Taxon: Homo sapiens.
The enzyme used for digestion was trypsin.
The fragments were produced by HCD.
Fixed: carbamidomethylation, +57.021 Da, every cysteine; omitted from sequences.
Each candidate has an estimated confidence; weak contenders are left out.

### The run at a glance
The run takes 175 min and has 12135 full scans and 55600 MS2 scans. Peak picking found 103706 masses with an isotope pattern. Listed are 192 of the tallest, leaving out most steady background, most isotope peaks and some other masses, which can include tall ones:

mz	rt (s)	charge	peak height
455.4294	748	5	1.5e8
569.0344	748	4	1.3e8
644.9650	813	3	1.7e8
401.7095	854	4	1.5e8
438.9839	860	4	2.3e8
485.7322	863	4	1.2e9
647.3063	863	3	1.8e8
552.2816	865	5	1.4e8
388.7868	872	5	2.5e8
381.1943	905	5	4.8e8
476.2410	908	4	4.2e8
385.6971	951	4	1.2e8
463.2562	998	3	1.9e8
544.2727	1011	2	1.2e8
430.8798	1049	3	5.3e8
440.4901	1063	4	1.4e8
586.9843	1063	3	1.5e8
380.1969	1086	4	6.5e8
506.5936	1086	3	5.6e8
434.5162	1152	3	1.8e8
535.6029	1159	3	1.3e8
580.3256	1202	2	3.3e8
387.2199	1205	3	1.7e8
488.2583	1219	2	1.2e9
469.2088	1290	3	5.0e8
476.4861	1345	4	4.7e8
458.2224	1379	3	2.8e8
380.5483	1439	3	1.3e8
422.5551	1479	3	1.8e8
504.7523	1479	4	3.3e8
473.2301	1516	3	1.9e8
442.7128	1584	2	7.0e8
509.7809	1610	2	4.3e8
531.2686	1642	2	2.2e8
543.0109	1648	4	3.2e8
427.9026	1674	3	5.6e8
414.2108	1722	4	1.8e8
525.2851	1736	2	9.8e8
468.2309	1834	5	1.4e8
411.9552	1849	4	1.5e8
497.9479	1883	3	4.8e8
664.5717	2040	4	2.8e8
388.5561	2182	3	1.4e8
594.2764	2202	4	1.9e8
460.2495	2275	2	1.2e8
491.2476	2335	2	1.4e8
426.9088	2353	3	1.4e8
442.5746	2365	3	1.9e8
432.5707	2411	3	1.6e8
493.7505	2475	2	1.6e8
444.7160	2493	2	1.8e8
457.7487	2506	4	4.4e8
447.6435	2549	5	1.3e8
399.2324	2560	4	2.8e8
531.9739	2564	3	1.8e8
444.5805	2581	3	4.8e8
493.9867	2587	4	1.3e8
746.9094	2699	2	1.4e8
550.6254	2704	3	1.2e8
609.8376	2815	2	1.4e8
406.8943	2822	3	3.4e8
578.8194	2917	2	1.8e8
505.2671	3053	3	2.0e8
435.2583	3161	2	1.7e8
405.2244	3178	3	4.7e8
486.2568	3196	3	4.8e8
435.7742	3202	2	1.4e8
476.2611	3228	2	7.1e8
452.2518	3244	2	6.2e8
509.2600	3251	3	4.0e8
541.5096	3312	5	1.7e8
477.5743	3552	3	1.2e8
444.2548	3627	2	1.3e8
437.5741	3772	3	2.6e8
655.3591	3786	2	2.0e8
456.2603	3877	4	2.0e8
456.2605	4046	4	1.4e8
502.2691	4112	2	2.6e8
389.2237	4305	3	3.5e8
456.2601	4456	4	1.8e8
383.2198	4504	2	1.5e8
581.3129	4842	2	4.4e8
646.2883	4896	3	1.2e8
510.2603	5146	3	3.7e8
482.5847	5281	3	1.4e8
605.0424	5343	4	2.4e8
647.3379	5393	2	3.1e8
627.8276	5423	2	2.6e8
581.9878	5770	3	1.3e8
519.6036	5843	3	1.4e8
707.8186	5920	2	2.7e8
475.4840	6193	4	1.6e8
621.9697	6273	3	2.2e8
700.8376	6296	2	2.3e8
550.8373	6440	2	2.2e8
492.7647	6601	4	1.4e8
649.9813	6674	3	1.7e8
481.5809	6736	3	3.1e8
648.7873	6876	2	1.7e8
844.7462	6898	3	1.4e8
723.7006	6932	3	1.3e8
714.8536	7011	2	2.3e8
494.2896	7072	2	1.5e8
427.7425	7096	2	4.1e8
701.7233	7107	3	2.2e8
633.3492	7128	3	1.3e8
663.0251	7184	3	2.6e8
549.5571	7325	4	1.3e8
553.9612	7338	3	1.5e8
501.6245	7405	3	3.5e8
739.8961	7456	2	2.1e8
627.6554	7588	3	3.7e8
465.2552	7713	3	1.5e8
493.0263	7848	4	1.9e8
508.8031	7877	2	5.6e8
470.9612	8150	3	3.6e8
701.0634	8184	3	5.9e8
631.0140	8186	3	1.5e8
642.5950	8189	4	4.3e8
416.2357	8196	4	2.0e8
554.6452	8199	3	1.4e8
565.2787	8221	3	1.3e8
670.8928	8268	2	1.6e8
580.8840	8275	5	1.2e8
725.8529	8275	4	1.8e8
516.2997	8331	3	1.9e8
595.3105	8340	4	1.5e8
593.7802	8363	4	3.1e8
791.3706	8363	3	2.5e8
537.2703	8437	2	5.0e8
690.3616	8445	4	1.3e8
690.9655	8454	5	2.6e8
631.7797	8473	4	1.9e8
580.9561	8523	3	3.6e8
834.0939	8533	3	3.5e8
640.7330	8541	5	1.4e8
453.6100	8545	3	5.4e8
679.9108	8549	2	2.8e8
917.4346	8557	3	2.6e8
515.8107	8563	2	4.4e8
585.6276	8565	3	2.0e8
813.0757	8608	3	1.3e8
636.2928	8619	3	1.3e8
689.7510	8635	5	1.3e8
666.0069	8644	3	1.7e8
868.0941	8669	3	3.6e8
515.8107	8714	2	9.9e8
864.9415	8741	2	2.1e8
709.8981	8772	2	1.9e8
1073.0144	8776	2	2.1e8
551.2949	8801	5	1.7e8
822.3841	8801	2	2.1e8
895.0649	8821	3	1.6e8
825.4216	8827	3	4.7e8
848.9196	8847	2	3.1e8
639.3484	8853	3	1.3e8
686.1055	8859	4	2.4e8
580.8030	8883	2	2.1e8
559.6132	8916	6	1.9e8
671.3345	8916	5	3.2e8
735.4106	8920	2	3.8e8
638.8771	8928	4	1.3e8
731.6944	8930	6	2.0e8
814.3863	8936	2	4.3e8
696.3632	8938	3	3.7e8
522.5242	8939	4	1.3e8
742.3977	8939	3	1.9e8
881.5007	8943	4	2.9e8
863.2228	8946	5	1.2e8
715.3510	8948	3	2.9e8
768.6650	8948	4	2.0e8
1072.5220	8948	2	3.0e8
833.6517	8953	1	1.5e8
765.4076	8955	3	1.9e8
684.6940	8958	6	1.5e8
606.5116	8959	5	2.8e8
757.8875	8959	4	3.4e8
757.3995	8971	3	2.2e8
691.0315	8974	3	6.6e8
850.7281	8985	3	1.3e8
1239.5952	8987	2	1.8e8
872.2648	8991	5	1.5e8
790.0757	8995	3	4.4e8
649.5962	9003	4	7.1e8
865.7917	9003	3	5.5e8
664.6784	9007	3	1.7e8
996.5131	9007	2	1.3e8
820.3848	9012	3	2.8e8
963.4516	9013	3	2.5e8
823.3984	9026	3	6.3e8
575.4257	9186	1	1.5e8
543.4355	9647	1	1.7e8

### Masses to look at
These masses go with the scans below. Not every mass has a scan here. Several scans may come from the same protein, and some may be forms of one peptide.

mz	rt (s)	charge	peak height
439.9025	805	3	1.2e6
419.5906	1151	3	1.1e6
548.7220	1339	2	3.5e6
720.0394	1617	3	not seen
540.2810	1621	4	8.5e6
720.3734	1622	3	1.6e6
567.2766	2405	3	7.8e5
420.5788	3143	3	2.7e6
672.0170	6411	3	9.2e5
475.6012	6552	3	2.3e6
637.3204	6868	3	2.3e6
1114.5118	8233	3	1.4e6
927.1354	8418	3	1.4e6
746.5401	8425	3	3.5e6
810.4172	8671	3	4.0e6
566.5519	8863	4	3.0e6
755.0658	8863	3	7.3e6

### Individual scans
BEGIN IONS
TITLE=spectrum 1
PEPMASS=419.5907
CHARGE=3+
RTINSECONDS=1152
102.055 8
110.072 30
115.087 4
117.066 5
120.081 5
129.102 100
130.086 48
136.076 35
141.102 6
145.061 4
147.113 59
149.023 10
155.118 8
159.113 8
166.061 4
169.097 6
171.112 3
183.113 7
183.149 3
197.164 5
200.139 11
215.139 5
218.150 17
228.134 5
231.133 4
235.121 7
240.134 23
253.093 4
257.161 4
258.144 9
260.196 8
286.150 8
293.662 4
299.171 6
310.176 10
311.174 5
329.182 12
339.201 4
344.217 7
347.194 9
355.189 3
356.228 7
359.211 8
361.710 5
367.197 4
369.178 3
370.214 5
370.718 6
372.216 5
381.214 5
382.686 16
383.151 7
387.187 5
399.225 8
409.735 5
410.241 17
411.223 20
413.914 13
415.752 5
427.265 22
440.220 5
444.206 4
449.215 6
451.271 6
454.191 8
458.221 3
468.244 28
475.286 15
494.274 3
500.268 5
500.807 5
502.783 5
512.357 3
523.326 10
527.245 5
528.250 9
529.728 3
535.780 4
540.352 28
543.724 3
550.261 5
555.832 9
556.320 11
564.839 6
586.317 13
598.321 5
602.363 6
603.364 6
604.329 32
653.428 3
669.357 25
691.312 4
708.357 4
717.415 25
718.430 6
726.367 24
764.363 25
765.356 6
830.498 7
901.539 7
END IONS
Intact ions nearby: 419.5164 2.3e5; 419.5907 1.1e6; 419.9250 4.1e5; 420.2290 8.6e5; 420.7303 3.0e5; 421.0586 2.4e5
Interpreted peaks:
102.055	immonium E
120.081	b2-H2O^2
129.102	y1-H2O
130.086	y1-NH3
147.113	y1
171.112	internal-VA
200.139	y2-H2O
218.150	y2
228.134	internal-QV
240.134	b2-NH3
257.161	b2
258.144	internal-EK
293.662	y5-H2O^2
299.171	internal-QVA
329.182	y3-H2O
339.201	b3-NH3
347.194	y3
356.228	b3
359.211	y6^2
369.178	internal-EKE-H2O
387.187	internal-EKE
410.241	b4-NH3
413.914	parent-NH3^3
415.752	y7^2
427.265	b4
451.271	y8^2
458.221	internal-EKEA
475.286	y4
500.268	internal-IEKE
500.807	y9^2
512.357	a5
523.326	b5-NH3
540.352	b5
555.832	b10^2
556.320	y10-NH3^2
564.839	y10^2
586.317	y5-H2O
604.329	y5
653.428	b6
717.415	y6
830.498	y7
901.539	y8
Possible peptides:
* KQVAIIEKEAK (confidence 99%)
Protein: Serine/threonine-protein kinase TAO3 (TAOK3, Q9H2K8)

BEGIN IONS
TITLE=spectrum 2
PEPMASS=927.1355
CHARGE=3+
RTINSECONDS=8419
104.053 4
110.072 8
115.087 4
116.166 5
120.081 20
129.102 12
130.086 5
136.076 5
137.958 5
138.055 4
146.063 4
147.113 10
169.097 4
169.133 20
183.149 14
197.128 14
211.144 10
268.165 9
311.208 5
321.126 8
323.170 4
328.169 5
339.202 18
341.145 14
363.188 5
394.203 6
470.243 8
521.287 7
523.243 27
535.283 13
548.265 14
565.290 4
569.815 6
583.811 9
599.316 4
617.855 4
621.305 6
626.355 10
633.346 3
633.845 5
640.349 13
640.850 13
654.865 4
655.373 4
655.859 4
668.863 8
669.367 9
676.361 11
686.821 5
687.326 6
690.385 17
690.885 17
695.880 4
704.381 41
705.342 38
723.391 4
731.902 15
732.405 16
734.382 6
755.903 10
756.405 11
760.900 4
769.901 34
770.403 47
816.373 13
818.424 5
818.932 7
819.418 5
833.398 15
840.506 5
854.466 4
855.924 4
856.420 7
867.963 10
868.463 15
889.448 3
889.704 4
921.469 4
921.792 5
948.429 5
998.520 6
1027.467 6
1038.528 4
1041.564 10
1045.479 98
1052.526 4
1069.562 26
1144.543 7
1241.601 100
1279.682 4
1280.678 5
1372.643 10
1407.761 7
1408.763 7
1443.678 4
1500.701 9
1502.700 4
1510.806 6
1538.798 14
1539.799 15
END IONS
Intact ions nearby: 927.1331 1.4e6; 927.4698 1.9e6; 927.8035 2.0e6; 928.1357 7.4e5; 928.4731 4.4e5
Interpreted peaks:
104.053	immonium M
120.081	immonium F
129.102	y1-H2O
130.086	y1-NH3
146.063	a1
147.113	y1
169.097	internal-AP
169.133	internal-PV-CO
183.149	internal-PL-CO
197.128	internal-PV
211.144	internal-PL
268.165	internal-PLG
321.126	b2
323.170	internal-PPGA
328.169	internal-MPV
339.202	internal-APLG
341.145	internal-PDQ
363.188	y3
470.243	internal-PLGAM
523.243	y10^2
535.283	b10^2
548.265	b4
583.811	b11^2
621.305	y12^2
640.349	b12^2
640.850	b12^2 M+1
668.863	b13^2
669.367	b13^2 M+1
676.361	b5
686.821	y13^2
687.326	y7-H2O
704.381	b14^2
705.342	y7
760.900	b15-H2O^2
769.901	b15^2
770.403	b15^2 M+1
816.373	y8-NH3
818.424	b16^2
818.932	b16^2 M+1
833.398	y8
855.924	y17^2
856.420	y17^2 M+1
867.963	b17^2
868.463	b17^2 M+1
948.429	y9
998.520	b9
1027.467	y10-H2O
1041.564	a10
1045.479	y10
1052.526	y22^2
1069.562	b10
1144.543	y11
1241.601	y12
1372.643	y13
1407.761	b14
1408.763	b14 M+1
1443.678	y14
1500.701	y15
1510.806	a15
1538.798	b15
1539.799	b15 M+1
Possible peptides:
* (+42.01)-MFARKPPGAAPLGAMPVPDQPSSASEK (confidence 99%)
Protein: Catenin delta-2 (CTNND2, Q9UQB3)

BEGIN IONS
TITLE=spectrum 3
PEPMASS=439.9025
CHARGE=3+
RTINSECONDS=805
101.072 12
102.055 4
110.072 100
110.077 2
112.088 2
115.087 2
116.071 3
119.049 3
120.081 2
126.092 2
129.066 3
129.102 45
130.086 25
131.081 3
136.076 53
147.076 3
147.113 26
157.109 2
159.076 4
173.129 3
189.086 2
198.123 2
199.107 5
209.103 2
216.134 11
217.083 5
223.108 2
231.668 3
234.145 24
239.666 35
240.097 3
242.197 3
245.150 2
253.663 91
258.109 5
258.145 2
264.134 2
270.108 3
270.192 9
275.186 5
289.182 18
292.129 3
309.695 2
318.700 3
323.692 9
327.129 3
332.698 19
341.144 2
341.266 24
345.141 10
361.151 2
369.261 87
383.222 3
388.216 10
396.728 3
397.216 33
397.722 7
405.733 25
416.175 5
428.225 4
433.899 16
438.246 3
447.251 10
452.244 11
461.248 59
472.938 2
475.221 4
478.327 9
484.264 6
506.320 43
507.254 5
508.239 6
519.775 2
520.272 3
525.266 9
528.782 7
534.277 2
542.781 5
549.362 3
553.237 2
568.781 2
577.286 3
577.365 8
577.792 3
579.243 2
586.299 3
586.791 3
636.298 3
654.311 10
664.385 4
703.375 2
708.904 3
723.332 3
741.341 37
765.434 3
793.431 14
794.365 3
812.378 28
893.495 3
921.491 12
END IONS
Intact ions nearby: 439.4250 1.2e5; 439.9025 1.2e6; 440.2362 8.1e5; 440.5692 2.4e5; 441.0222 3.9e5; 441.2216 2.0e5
Interpreted peaks:
101.072	immonium Q
102.055	immonium E
110.072	immonium H
112.088	immonium R-NH3
129.102	y1-H2O
130.086	y1-NH3
131.081	internal-AS-CO
136.076	immonium Y
147.113	y1
159.076	internal-AS
189.086	internal-SE-CO
199.107	y3^2
209.103	internal-HA
216.134	y2-H2O
217.083	internal-SE
234.145	y2
240.097	internal-EQ-H2O
242.197	a2
245.150	b4-NH3^2
253.663	b4^2
258.109	internal-EQ
264.134	internal-QY-CO
270.192	b2
289.182	b5^2
292.129	internal-QY
323.692	b6-H2O^2
327.129	internal-SEQ-H2O
332.698	b6^2
341.266	a3
345.141	internal-SEQ
369.261	b3
388.216	b7-H2O^2
416.175	internal-ASEQ
433.899	parent-H2O^3
452.244	b8-H2O^2
461.248	b8^2
475.221	y8^2
478.327	a4
506.320	b4
507.254	y4-H2O
508.239	y4-NH3
525.266	y4
542.781	b9^2
577.286	b10-H2O^2
577.792	b10-H2O^2 M+1
586.299	b10^2
636.298	y5-H2O
654.311	y5
664.385	b6
723.332	y6-H2O
741.341	y6
765.434	a7
793.431	b7
794.365	y7-H2O
812.378	y7
893.495	a8
921.491	b8
Possible peptides:
* RLVHASEQYSK (confidence 99%)
Protein: Catenin delta-2 (CTNND2, Q9UQB3)

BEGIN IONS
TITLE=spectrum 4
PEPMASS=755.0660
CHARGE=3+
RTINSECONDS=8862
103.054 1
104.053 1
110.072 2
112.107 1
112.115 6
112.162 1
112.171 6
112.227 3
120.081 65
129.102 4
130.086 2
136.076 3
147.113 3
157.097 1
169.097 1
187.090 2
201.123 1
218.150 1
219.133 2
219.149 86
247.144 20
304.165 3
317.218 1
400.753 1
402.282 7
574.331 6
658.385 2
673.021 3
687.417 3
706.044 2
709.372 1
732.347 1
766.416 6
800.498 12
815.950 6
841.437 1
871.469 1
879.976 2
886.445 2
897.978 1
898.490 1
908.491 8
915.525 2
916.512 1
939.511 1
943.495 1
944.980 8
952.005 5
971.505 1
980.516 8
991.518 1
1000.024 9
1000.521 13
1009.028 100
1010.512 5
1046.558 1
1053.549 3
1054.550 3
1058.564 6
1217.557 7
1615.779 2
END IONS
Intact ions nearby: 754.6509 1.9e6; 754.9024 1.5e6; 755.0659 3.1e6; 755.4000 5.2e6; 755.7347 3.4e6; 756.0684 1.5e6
Interpreted peaks:
104.053	immonium M
120.081	immonium F
129.102	y1-H2O
130.086	y1-NH3
147.113	y1
157.097	internal-VG
219.149	a2
247.144	b2
304.165	b3
400.753	y7^2
402.282	y3
574.331	y5
658.385	y11^2
673.021	y19^3
687.417	y6
706.044	y20^3
732.347	b14^2
766.416	y13^2
800.498	y7
815.950	y14^2
871.469	y15-NH3^2
879.976	y15^2
908.491	y16^2
915.525	y8
943.495	y17-NH3^2
952.005	y17^2
971.505	y18-H2O^2
980.516	y18^2
1000.024	y19-H2O^2
1000.521	y19-H2O^2 M+1
1009.028	y19^2
1046.558	y9
1058.564	y20^2
Possible peptides:
* FVGGSGQVSERIMDLLGDRVK (confidence 99%)
Protein: Amine oxidase [flavin-containing] B (MAOB, P27338)

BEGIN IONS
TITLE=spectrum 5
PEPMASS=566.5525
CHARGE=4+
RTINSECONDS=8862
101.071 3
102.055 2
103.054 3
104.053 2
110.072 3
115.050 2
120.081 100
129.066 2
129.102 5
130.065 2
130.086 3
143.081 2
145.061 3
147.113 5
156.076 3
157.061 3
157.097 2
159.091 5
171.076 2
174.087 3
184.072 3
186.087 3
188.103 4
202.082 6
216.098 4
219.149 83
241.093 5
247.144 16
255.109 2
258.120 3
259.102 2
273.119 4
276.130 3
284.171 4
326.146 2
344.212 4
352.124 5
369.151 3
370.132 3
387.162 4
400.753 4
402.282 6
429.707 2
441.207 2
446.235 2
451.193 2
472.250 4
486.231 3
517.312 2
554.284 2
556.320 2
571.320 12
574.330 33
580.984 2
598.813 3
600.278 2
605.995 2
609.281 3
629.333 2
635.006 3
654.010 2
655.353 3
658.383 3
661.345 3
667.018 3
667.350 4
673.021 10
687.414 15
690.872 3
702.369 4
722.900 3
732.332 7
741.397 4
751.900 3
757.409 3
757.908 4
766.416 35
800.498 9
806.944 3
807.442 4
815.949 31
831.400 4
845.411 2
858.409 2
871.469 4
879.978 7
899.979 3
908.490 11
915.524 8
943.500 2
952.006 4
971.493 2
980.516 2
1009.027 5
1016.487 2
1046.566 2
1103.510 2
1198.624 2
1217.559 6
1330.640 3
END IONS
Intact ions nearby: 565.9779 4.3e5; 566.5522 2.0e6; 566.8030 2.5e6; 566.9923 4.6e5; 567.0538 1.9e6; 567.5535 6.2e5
Same neutral mass as scan 4, at another charge and at about the same time. Shared peaks include that scan's y13^2, y14^2, y15^2, y16^2, y17^2, y18^2, y19^2 and y19^3.
Interpreted peaks:
101.071	immonium Q
102.055	immonium E
104.053	immonium M
115.050	internal-GG
120.081	immonium F
129.102	y1-H2O
130.086	y1-NH3
145.061	internal-GS
147.113	y1
157.097	internal-VG
184.072	internal-GGS-H2O
186.087	internal-GQ
202.082	internal-GGS
219.149	a2
247.144	b2
255.109	internal-SGQ-H2O
259.102	internal-GGSG
273.119	internal-SGQ
344.212	y6^2
400.753	y7^2
402.282	y3
472.250	internal-VSER
517.312	y4
556.320	y5-H2O
571.320	y10-H2O^2
574.330	y5
605.995	y16^3
635.006	y17^3
654.010	y18^3
658.383	y11^2
673.021	y19^3
687.414	y6
722.900	y12^2
757.409	y13-H2O^2
757.908	y13-NH3^2
766.416	y13^2
800.498	y7
806.944	y14-H2O^2
807.442	y14-NH3^2
815.949	y14^2
871.469	y15-NH3^2
879.978	y15^2
899.979	y16-NH3^2
908.490	y16^2
915.524	y8
943.500	y17-NH3^2
952.006	y17^2
980.516	y18^2
1009.027	y19^2
1046.566	y9
Possible peptides:
* FVGGSGQVSERIMDLLGDRVK (confidence 99%)
Protein: Amine oxidase [flavin-containing] B (MAOB, P27338)

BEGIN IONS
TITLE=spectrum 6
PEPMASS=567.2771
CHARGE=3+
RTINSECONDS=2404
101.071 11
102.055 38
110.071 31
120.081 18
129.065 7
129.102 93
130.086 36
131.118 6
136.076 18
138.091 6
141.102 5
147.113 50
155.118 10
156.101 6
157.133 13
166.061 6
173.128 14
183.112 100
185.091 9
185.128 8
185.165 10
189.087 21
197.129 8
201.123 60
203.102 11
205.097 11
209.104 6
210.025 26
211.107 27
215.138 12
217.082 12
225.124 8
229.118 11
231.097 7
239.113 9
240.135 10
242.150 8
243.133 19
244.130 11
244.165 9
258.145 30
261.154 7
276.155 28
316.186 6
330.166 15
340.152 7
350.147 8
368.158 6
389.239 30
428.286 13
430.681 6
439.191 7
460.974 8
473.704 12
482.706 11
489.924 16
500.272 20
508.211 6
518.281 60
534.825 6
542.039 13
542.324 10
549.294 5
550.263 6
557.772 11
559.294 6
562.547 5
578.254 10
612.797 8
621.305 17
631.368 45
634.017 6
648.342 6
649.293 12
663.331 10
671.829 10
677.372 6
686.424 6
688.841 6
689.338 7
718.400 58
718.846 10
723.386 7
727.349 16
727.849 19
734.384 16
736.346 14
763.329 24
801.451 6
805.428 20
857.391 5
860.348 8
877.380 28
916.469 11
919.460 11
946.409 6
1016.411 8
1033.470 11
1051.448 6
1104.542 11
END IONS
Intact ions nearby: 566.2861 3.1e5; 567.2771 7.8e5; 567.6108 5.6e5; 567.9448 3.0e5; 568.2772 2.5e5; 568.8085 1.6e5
Interpreted peaks:
102.055	a1
110.071	immonium H
129.102	y1-H2O
130.086	y1-NH3
147.113	y1
201.123	a2
203.102	internal-ET-CO
209.104	internal-HA
211.107	b2-H2O
215.138	internal-IE-CO
225.124	internal-IE-H2O
229.118	b2
231.097	internal-ET
239.113	internal-TH
243.133	internal-IE
258.145	y2-H2O
276.155	y2
316.186	y5^2
330.166	a3
340.152	b3-H2O
350.147	internal-ETH-H2O
368.158	internal-ETH
389.239	y3
439.191	b8-H2O^2
482.706	b9-H2O^2
500.272	y4-H2O
518.281	y4
578.254	b5-H2O
612.797	y11-NH3^2
621.305	y11^2
631.368	y5
649.293	b6-H2O
663.331	y12-NH3^2
671.829	y12^2
718.400	y6
727.349	y13-H2O^2
727.849	y13-NH3^2
736.346	y13^2
763.329	b7-H2O
805.428	y7
877.380	b8-H2O
919.460	y8
1051.448	b10-H2O
1104.542	y10
Possible peptides:
* EVETHANNSSIELEK (confidence 99%)
Protein: Serine/threonine-protein kinase TAO3 (TAOK3, Q9H2K8)

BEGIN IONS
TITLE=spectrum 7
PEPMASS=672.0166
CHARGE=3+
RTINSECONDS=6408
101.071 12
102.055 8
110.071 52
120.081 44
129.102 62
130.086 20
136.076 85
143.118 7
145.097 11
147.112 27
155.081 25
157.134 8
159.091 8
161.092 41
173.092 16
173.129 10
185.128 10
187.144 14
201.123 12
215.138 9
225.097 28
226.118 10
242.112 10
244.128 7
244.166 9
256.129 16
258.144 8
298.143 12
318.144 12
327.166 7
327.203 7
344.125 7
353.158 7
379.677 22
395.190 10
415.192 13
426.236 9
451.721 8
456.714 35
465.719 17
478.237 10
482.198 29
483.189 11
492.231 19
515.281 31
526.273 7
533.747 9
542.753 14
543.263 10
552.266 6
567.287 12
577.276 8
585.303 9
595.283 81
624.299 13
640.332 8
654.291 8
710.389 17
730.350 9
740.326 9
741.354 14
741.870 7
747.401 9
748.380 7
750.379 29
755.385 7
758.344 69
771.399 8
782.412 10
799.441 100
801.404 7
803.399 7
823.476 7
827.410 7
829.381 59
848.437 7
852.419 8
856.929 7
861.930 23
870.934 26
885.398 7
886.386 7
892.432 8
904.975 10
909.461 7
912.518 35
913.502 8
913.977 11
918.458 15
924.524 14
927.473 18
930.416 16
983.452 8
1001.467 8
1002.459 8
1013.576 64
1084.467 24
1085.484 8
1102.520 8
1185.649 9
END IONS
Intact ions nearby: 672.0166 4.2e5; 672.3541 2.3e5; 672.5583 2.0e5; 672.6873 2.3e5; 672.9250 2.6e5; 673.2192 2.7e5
Interpreted peaks:
101.071	immonium Q
102.055	immonium E
110.071	immonium H
136.076	immonium Y
145.097	internal-AT-CO
155.081	internal-PG
157.134	internal-LA-CO
161.092	y2
173.092	internal-AT
173.129	internal-SL-CO
185.128	internal-LA
187.144	internal-TL-CO
201.123	internal-SL
215.138	internal-TL
225.097	b2
226.118	internal-ATA-H2O
242.112	internal-PGS
244.128	internal-ATA
258.144	internal-GSL
298.143	b5^2
353.158	b3
379.677	b6^2
415.192	b7^2
426.236	internal-PGSLA
456.714	b8-H2O^2
465.719	b8^2
482.198	b4
492.231	b9-H2O^2
515.281	y6
542.753	b10-H2O^2
567.287	a5
577.276	b5-H2O
595.283	b5
710.389	y14^2
730.350	a6
740.326	b6-H2O
741.870	b13-NH3^2
750.379	b13^2
758.344	b6
782.412	y8-NH3
799.441	y8
827.410	b15^2
829.381	b7
861.930	b16-H2O^2
870.934	b16^2
912.518	y9
918.458	b17-H2O^2
927.473	b17^2
930.416	b8
983.452	b9-H2O
1001.467	b9
1013.576	y10
1085.484	b10-NH3
1102.520	b10
1185.649	y12
Possible peptides:
* HSQELYATATLQRPGSLAA (confidence 99%)
Protein: Catenin delta-2 (CTNND2, Q9UQB3)

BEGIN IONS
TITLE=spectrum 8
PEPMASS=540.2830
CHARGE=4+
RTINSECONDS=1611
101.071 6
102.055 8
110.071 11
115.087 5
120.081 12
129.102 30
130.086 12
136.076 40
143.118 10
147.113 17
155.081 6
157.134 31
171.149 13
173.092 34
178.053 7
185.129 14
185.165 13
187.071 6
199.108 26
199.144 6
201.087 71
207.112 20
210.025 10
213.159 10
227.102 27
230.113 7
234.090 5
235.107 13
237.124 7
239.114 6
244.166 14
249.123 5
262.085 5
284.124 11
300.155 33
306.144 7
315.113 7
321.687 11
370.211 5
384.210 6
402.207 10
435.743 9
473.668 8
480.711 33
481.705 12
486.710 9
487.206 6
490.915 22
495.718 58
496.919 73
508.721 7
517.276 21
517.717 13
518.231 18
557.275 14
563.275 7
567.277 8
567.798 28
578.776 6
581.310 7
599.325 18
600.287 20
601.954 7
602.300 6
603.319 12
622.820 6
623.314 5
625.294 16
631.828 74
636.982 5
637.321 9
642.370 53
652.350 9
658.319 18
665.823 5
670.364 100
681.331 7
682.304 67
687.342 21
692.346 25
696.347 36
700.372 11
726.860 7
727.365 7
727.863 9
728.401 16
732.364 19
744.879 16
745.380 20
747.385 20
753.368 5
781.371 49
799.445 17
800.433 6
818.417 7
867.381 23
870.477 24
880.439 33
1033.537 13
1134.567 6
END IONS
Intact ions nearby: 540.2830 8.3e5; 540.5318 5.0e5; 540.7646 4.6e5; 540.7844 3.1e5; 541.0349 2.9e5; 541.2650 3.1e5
Interpreted peaks:
101.071	immonium Q
102.055	immonium E
129.102	y1-H2O
130.086	y1-NH3
136.076	immonium Y
147.113	y1
230.113	internal-GAT
244.166	y2
284.124	internal-PEG
306.144	internal-YAA
384.210	b8^2
435.743	y9^2
496.919	y15^3
517.276	y10^2
567.798	y11^2
581.310	b6-H2O
599.325	b6
603.319	y12^2
622.820	y13-H2O^2
623.314	y13-NH3^2
631.828	y13^2
642.370	a7
652.350	b7-H2O
670.364	b7
687.342	y14-H2O^2
696.347	y14^2
728.401	y7
744.879	y15^2
745.380	y15^2 M+1
799.445	y8
870.477	y9
1033.537	y10
Possible peptides:
* LQRGGSAPEGATYAAPRGSSPK (confidence 99%)
Protein: Catenin delta-2 (CTNND2, Q9UQB3)

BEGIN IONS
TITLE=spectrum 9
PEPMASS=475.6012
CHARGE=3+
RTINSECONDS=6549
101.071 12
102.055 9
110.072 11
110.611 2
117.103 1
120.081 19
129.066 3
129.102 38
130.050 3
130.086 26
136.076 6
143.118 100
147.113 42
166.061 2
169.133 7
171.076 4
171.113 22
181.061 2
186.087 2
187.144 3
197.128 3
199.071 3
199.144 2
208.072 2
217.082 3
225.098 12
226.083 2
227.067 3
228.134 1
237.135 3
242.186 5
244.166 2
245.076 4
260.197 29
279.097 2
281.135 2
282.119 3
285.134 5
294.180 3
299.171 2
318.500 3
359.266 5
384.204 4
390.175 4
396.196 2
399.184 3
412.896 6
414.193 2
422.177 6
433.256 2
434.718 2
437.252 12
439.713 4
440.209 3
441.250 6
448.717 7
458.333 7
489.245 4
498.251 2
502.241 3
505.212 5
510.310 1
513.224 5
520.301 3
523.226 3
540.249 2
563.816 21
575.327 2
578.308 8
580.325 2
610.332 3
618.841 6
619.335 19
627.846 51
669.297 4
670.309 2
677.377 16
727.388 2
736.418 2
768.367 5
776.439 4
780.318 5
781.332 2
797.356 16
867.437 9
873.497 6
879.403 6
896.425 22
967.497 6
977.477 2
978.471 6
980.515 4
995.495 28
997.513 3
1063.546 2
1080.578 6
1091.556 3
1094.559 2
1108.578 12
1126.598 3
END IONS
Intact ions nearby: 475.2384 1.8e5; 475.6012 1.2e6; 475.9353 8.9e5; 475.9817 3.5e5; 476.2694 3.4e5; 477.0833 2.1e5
Interpreted peaks:
101.071	immonium Q
120.081	immonium F
129.102	y1-H2O
130.086	y1-NH3
136.076	immonium Y
143.118	a2
147.113	y1
171.113	b2
199.144	internal-VV
228.134	internal-VQ
242.186	y2-H2O
260.197	y2
279.097	internal-YD
299.171	b3
359.266	y3
458.333	y4
520.301	y8^2
563.816	y9^2
618.841	y10-H2O^2
619.335	y10-NH3^2
627.846	y10^2
677.377	y11^2
736.418	y6
Possible peptides:
* AVQSFRYDVVLK (confidence 99%)
Protein: Mitochondrial transcription rescue factor 1 (MTRES1, Q9P0P8)

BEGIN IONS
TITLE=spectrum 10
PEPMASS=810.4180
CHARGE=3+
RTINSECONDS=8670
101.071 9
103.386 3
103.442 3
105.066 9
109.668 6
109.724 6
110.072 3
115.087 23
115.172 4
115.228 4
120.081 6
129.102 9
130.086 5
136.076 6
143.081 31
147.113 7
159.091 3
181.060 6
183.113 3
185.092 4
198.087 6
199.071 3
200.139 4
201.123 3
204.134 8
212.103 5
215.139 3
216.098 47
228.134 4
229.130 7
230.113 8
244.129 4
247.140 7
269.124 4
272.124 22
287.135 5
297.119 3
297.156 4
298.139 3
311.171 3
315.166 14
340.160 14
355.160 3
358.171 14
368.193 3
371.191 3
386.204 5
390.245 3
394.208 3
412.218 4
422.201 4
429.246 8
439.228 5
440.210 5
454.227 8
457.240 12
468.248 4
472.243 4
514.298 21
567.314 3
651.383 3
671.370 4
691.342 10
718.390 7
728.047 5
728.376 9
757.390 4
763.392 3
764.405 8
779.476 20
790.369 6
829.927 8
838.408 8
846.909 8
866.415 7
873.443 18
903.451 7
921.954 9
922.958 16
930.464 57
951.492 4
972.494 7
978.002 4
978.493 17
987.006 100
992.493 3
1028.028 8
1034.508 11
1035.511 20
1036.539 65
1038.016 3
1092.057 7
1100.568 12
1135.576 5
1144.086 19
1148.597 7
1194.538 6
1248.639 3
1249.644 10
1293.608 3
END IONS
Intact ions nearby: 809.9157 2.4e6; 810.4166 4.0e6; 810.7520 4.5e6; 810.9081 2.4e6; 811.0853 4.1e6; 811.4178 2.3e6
Interpreted peaks:
101.071	immonium Q
115.087	a2
129.102	y1-H2O
130.086	y1-NH3
136.076	immonium Y
143.081	b2
147.113	y1
159.091	immonium W
183.113	internal-SL-H2O
198.087	internal-SQ-H2O
200.139	internal-QV-CO
201.123	internal-SL
212.103	b3-H2O
216.098	internal-SQ
228.134	internal-QV
230.113	b3
269.124	internal-ASQ-H2O
287.135	internal-ASQ
297.156	internal-SQV-H2O
315.166	internal-SQV
340.160	b4-H2O
358.171	b4
386.204	internal-ASQV
390.245	y6^2
429.246	a5
439.228	b5-H2O
440.210	b5-NH3
457.240	b5
671.370	y10^2
764.405	y11^2
779.476	y6
829.927	y12^2
873.443	y13^2
921.954	y14-NH3^2
930.464	y14^2
978.002	y15-H2O^2
978.493	y15-NH3^2
987.006	y15^2
1028.028	y16-NH3^2
1036.539	y16^2
1092.057	y17-NH3^2
1100.568	y17^2
1135.576	y18-NH3^2
1144.086	y18^2
Possible peptides:
* AASQVLNSMWQYRDLRSLYK (confidence 99%)
Protein: Catenin delta-2 (CTNND2, Q9UQB3)

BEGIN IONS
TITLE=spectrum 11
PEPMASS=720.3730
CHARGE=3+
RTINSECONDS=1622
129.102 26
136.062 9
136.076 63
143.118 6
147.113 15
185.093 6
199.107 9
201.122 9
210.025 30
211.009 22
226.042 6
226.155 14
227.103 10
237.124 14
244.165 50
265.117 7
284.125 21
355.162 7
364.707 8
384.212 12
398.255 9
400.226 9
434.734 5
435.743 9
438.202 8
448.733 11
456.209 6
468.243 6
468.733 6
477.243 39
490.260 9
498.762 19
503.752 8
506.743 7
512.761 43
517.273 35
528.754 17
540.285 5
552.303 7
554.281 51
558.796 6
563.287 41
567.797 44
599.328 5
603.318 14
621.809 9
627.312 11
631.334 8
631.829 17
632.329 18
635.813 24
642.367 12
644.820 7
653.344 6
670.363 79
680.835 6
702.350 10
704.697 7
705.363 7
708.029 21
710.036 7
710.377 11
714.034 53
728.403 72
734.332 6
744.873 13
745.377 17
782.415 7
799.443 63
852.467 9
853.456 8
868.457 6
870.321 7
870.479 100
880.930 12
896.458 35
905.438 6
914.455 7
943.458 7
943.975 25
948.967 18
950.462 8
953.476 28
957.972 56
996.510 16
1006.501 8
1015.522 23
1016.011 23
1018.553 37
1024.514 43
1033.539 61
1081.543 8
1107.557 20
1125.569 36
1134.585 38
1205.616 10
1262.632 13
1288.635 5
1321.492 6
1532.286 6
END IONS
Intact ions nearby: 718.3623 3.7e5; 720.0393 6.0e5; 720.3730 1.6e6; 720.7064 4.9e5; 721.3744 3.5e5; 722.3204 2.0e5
Interpreted peaks:
129.102	y1-H2O
136.076	immonium Y
147.113	y1
185.093	internal-SP
199.107	internal-PE-CO
226.155	y2-H2O
227.103	internal-PE
237.124	internal-TY-CO
244.165	y2
265.117	internal-TY
284.125	internal-PEG
355.162	internal-APEG
364.707	y7^2
384.212	b8^2
398.255	b3
400.226	y8^2
435.743	y9^2
448.733	b9^2
456.209	internal-PEGAT
468.243	b10-H2O^2
468.733	b10-NH3^2
477.243	b10^2
503.752	b11-H2O^2
512.761	b11^2
517.273	y10^2
554.281	b12-H2O^2
558.796	y11-H2O^2
563.287	b12^2
567.797	y11^2
599.328	b6
603.318	y12^2
631.829	y13^2
632.329	y13^2 M+1
635.813	b13-H2O^2
642.367	a7
644.820	b13^2
653.344	b7-NH3
670.363	b7
714.034	parent-H2O^3
728.403	y7
744.873	y15^2
745.377	y15^2 M+1
782.415	y8-NH3
799.443	y8
852.467	y9-H2O
853.456	y9-NH3
868.457	a9
870.479	y9
880.930	y19^2
896.458	b9
914.455	b19^2
948.967	b20-H2O^2
950.462	y20-NH3^2
953.476	b10
957.972	b20^2
1006.501	b21^2
1015.522	y10-H2O
1024.514	b11
1033.539	y10
1107.557	b12-H2O
1125.569	b12
1134.585	y11
1205.616	y12
1262.632	y13
1288.635	b13
Possible peptides:
* LQRGGSAPEGATYAAPRGSSPK isolated at M+1 (confidence 99%)
Protein: Catenin delta-2 (CTNND2, Q9UQB3)

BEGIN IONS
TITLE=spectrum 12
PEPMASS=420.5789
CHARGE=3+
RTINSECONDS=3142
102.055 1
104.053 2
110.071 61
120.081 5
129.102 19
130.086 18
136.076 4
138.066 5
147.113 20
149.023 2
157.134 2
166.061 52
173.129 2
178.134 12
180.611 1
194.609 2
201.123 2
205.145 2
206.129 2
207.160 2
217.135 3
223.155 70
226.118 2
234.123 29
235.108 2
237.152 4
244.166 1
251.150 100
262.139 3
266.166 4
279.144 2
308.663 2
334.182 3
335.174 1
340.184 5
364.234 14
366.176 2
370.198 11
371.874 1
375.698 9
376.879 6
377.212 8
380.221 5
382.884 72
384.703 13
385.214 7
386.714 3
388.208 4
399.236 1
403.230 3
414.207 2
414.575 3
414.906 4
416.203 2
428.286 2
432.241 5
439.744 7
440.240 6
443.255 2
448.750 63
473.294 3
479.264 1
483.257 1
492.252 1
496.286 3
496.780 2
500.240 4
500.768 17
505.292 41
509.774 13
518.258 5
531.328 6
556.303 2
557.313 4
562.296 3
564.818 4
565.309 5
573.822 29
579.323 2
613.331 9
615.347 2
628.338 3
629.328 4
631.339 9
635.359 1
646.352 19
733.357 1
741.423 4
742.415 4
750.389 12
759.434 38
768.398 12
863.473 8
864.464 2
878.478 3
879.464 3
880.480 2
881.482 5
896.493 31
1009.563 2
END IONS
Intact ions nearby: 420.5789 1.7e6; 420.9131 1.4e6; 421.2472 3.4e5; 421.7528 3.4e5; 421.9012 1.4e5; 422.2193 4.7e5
Interpreted peaks:
110.071	immonium H
129.102	y1-H2O
130.086	y1-NH3
147.113	y1
223.155	a2
251.150	b2
262.139	y2
266.166	y4^2
364.234	b3
366.176	internal-HID
380.221	y6^2
382.884	y9^3
388.208	internal-HIH
414.575	parent-H2O^3
414.906	parent-NH3^3
439.744	y7-H2O^2
440.240	y7-NH3^2
443.255	b7^2
448.750	y7^2
479.264	internal-IHID
496.286	y8-H2O^2
496.780	y8-NH3^2
505.292	y8^2
531.328	y4
557.313	b9^2
564.818	y9-H2O^2
565.309	y9-NH3^2
573.822	y9^2
628.338	y5-H2O
629.328	y5-NH3
646.352	y5
741.423	y6-H2O
742.415	y6-NH3
759.434	y6
878.478	y7-H2O
879.464	y7-NH3
896.493	y7
Possible peptides:
* IHIHIDRIDK (confidence 99%)
Protein: 1-acyl-sn-glycerol-3-phosphate acyltransferase epsilon (AGPAT5, Q9NUQ2)

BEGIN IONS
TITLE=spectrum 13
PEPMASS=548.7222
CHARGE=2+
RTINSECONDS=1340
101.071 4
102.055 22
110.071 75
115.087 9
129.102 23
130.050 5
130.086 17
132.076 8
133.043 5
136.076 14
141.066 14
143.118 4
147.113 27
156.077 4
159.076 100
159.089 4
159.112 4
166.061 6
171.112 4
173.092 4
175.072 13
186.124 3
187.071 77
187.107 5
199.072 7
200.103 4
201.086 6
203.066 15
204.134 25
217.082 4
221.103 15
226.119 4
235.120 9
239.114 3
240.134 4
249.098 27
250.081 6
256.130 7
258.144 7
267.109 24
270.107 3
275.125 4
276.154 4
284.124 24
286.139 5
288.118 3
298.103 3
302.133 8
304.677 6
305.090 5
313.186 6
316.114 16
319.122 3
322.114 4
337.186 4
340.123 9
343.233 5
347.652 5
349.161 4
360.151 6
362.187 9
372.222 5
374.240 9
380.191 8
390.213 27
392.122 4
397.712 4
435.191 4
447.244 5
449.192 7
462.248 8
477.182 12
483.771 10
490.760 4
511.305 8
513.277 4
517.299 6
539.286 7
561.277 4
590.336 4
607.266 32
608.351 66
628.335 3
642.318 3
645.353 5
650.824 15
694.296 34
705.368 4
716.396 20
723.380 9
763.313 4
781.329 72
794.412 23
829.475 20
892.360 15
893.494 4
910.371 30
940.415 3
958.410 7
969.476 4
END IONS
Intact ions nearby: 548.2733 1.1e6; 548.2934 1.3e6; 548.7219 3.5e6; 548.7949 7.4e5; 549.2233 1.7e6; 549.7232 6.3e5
Interpreted peaks:
102.055	immonium E
129.102	y1-H2O
130.086	y1-NH3
133.043	immonium C(cam)
147.113	y1
159.076	a2
159.089	immonium W
186.124	y2-H2O
187.071	b2
187.107	y2-NH3
204.134	y2
288.118	a3
298.103	b3-H2O
305.090	internal-SGC
316.114	b3
347.652	y6^2
390.213	y3
392.122	internal-SSGC
607.266	y5
694.296	y6
763.313	y7-H2O
781.329	y7
892.360	y8-H2O
910.371	y8
Possible peptides:
* DAESSGCWGK (confidence 99%)
Protein: Catenin delta-2 (CTNND2, Q9UQB3)

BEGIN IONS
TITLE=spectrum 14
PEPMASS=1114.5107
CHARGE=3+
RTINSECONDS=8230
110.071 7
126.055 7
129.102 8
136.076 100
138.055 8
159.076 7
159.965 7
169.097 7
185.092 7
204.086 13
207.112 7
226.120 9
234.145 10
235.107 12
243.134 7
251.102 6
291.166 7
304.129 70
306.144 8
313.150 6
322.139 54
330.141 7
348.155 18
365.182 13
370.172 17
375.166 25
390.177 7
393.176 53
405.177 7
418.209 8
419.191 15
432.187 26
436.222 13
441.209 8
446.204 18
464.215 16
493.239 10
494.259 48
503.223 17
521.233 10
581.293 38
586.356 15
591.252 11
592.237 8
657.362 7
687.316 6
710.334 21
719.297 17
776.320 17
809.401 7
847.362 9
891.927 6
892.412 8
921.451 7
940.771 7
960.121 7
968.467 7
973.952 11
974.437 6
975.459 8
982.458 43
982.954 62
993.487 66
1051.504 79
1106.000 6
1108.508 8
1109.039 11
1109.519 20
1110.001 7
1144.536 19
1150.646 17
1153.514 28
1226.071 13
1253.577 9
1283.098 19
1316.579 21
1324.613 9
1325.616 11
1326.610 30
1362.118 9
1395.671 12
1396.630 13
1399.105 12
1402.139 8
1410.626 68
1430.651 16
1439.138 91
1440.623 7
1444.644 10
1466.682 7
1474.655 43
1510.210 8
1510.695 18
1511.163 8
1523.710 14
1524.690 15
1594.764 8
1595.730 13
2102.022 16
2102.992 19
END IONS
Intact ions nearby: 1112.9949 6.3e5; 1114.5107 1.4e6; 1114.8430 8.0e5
Interpreted peaks:
129.102	y1-H2O
136.076	immonium Y
159.076	b2
169.097	internal-PA
185.092	internal-PS
207.112	internal-YA-CO
226.120	internal-AGP
234.145	y2
235.107	internal-YA
251.102	internal-SY
304.129	b3-H2O
306.144	internal-YAA
313.150	internal-GPAS
322.139	b3
348.155	internal-SPY
365.182	a4
370.172	internal-PASN
375.166	b4-H2O
393.176	b4
436.222	a5
446.204	b5-H2O
464.215	b5
493.239	a6
494.259	y4
503.223	b6-H2O
521.233	b6
581.293	y5
710.334	y6
809.401	y7
892.412	b17^2
921.451	y15^2
975.459	y9-H2O
993.487	y9
1051.504	y17^2
1108.508	parent-NH3^3
1109.039	y18^2
1144.536	y19^2
1153.514	y10
1226.071	y20^2
1283.098	y21^2
1316.579	y11
1326.610	y22^2
1362.118	y23^2
1402.139	y24-NH3^2
1410.626	y24^2
1430.651	y25-NH3^2
1439.138	y25^2
1444.644	y12
1474.655	y26^2
1510.210	y27^2
2102.022	y17
Possible peptides:
* ASYAAGPASNYADPYRQLQYCPSVESPYSK isolated at M+1 (confidence 99%)
Protein: Catenin delta-2 (CTNND2, Q9UQB3)

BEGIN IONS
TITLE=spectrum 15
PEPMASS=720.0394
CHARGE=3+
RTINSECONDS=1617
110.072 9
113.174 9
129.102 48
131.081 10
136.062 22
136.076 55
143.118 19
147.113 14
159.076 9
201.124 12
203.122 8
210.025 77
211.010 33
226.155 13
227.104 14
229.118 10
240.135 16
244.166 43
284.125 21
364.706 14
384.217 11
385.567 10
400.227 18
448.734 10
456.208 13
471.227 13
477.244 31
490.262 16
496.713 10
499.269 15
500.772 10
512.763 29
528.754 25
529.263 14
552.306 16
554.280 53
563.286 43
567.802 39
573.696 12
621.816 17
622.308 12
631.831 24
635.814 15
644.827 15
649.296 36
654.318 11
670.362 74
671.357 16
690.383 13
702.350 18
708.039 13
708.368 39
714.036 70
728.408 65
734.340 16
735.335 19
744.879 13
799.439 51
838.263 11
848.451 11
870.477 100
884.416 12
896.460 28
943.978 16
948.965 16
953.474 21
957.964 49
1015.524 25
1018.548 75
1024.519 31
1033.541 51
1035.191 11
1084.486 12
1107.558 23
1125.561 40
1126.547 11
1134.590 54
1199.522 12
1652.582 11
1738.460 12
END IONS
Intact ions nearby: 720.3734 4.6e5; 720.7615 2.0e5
The same neutral mass as scan 8, at another charge and at about the same time. Recurring here: that scan's y2, y7, y8, y9, y10, y11^2, y13^2 and y15^2.
Interpreted peaks:
129.102	y1-H2O
131.081	internal-SA-CO
136.076	immonium Y
147.113	y1
159.076	internal-SA
226.155	y2-H2O
227.104	internal-PE
240.135	internal-AAP
244.166	y2
284.125	internal-PEG
364.706	y7^2
384.217	b8^2
400.227	y8^2
448.734	b9^2
456.208	internal-PEGAT
477.244	b10^2
512.763	b11^2
554.280	b12-H2O^2
563.286	b12^2
567.802	y11^2
631.831	y13^2
635.814	b13-H2O^2
644.827	b13^2
670.362	b7
714.036	parent-H2O^3
728.408	y7
744.879	y15^2
799.439	y8
870.477	y9
896.460	b9
948.965	b20-H2O^2
953.474	b10
957.964	b20^2
1015.524	y10-H2O
1024.519	b11
1033.541	y10
1107.558	b12-H2O
1125.561	b12
1134.590	y11
Possible peptides:
* LQRGGSAPEGATYAAPRGSSPK (confidence 99%)
Protein: Catenin delta-2 (CTNND2, Q9UQB3)

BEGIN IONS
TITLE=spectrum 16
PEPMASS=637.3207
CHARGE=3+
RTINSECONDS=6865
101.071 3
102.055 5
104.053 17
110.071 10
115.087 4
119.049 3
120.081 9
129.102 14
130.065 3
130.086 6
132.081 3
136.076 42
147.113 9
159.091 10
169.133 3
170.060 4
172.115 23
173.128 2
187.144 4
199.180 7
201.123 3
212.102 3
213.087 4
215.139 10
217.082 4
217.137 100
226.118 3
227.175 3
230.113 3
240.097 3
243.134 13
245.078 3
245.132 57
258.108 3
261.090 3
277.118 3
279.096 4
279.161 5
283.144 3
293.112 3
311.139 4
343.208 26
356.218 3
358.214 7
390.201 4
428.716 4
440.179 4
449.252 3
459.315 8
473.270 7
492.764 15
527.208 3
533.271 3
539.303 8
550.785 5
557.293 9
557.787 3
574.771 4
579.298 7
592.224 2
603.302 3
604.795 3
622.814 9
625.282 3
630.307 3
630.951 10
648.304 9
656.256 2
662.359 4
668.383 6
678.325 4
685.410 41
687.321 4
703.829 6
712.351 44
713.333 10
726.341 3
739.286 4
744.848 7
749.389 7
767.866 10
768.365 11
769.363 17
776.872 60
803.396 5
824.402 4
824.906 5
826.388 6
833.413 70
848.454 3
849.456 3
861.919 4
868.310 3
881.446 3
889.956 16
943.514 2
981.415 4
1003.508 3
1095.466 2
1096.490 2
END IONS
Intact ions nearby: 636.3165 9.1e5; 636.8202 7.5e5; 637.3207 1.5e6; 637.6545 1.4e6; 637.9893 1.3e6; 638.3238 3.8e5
Interpreted peaks:
102.055	immonium E
104.053	immonium M
120.081	immonium F
129.102	y1-H2O
130.086	y1-NH3
136.076	immonium Y
147.113	y1
199.180	internal-LI-CO
213.087	internal-PD
215.139	internal-IE-CO
217.082	internal-ES
217.137	a2
227.175	internal-LI
243.134	internal-IE
245.132	b2
277.118	internal-EF
283.144	internal-FY-CO
293.112	internal-YE
311.139	internal-FY
343.208	y5^2
356.218	internal-LIE
358.214	b3
390.201	internal-IEF
440.179	internal-EFY
449.252	y7^2
459.315	y3
492.764	y8^2
539.303	internal-PERR
630.307	y10-NH3^2
668.383	y5-NH3
685.410	y5
712.351	y11^2
767.866	y12-H2O^2
768.365	y12-NH3^2
776.872	y12^2
824.402	y13-H2O^2
824.906	y13-NH3^2
833.413	y13^2
881.446	y14-NH3^2
889.956	y14^2
Possible peptides:
* MLIEFYESPDPERRK (confidence 99%)
Protein: 1-acyl-sn-glycerol-3-phosphate acyltransferase epsilon (AGPAT5, Q9NUQ2)

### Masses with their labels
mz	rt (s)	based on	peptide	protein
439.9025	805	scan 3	RLVHASEQYSK	CTNND2
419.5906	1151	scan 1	KQVAIIEKEAK	TAOK3
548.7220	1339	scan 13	DAESSGCWGK	CTNND2
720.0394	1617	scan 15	LQRGGSAPEGATYAAPRGSSPK	CTNND2
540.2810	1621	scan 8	LQRGGSAPEGATYAAPRGSSPK	CTNND2
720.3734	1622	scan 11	LQRGGSAPEGATYAAPRGSSPK isolated at M+1	CTNND2
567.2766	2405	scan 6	EVETHANNSSIELEK	TAOK3
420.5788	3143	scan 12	IHIHIDRIDK	AGPAT5
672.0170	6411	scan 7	HSQELYATATLQRPGSLAA	CTNND2
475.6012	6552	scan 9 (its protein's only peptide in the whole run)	AVQSFRYDVVLK	MTRES1 (rests on one peptide)
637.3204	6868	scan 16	MLIEFYESPDPERRK	AGPAT5
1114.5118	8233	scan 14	ASYAAGPASNYADPYRQLQYCPSVESPYSK isolated at M+1	CTNND2
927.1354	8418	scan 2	(+42.01)-MFARKPPGAAPLGAMPVPDQPSSASEK	CTNND2
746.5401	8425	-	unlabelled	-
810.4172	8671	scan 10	AASQVLNSMWQYRDLRSLYK	CTNND2
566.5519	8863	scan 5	FVGGSGQVSERIMDLLGDRVK	MAOB
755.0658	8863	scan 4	FVGGSGQVSERIMDLLGDRVK	MAOB

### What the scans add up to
- Scans 1 and 6: 2 peptides of Serine/threonine-protein kinase TAO3 (TAOK3, Q9H2K8). These scans cover residues 496-510 and 514-524 of its 898 residues.
- Scans 2, 3, 7, 8, 10, 11, 13, 14 and 15: 7 peptides of Catenin delta-2 (CTNND2, Q9UQB3). These scans cover residues 1-27, 280-301, 364-393, 489-518, 802-811 and 1008-1027 of its 1225 residues.
- Scans 12 and 16: 2 peptides of 1-acyl-sn-glycerol-3-phosphate acyltransferase epsilon (AGPAT5, Q9NUQ2). These scans cover residues 258-267 and 291-305 of its 364 residues.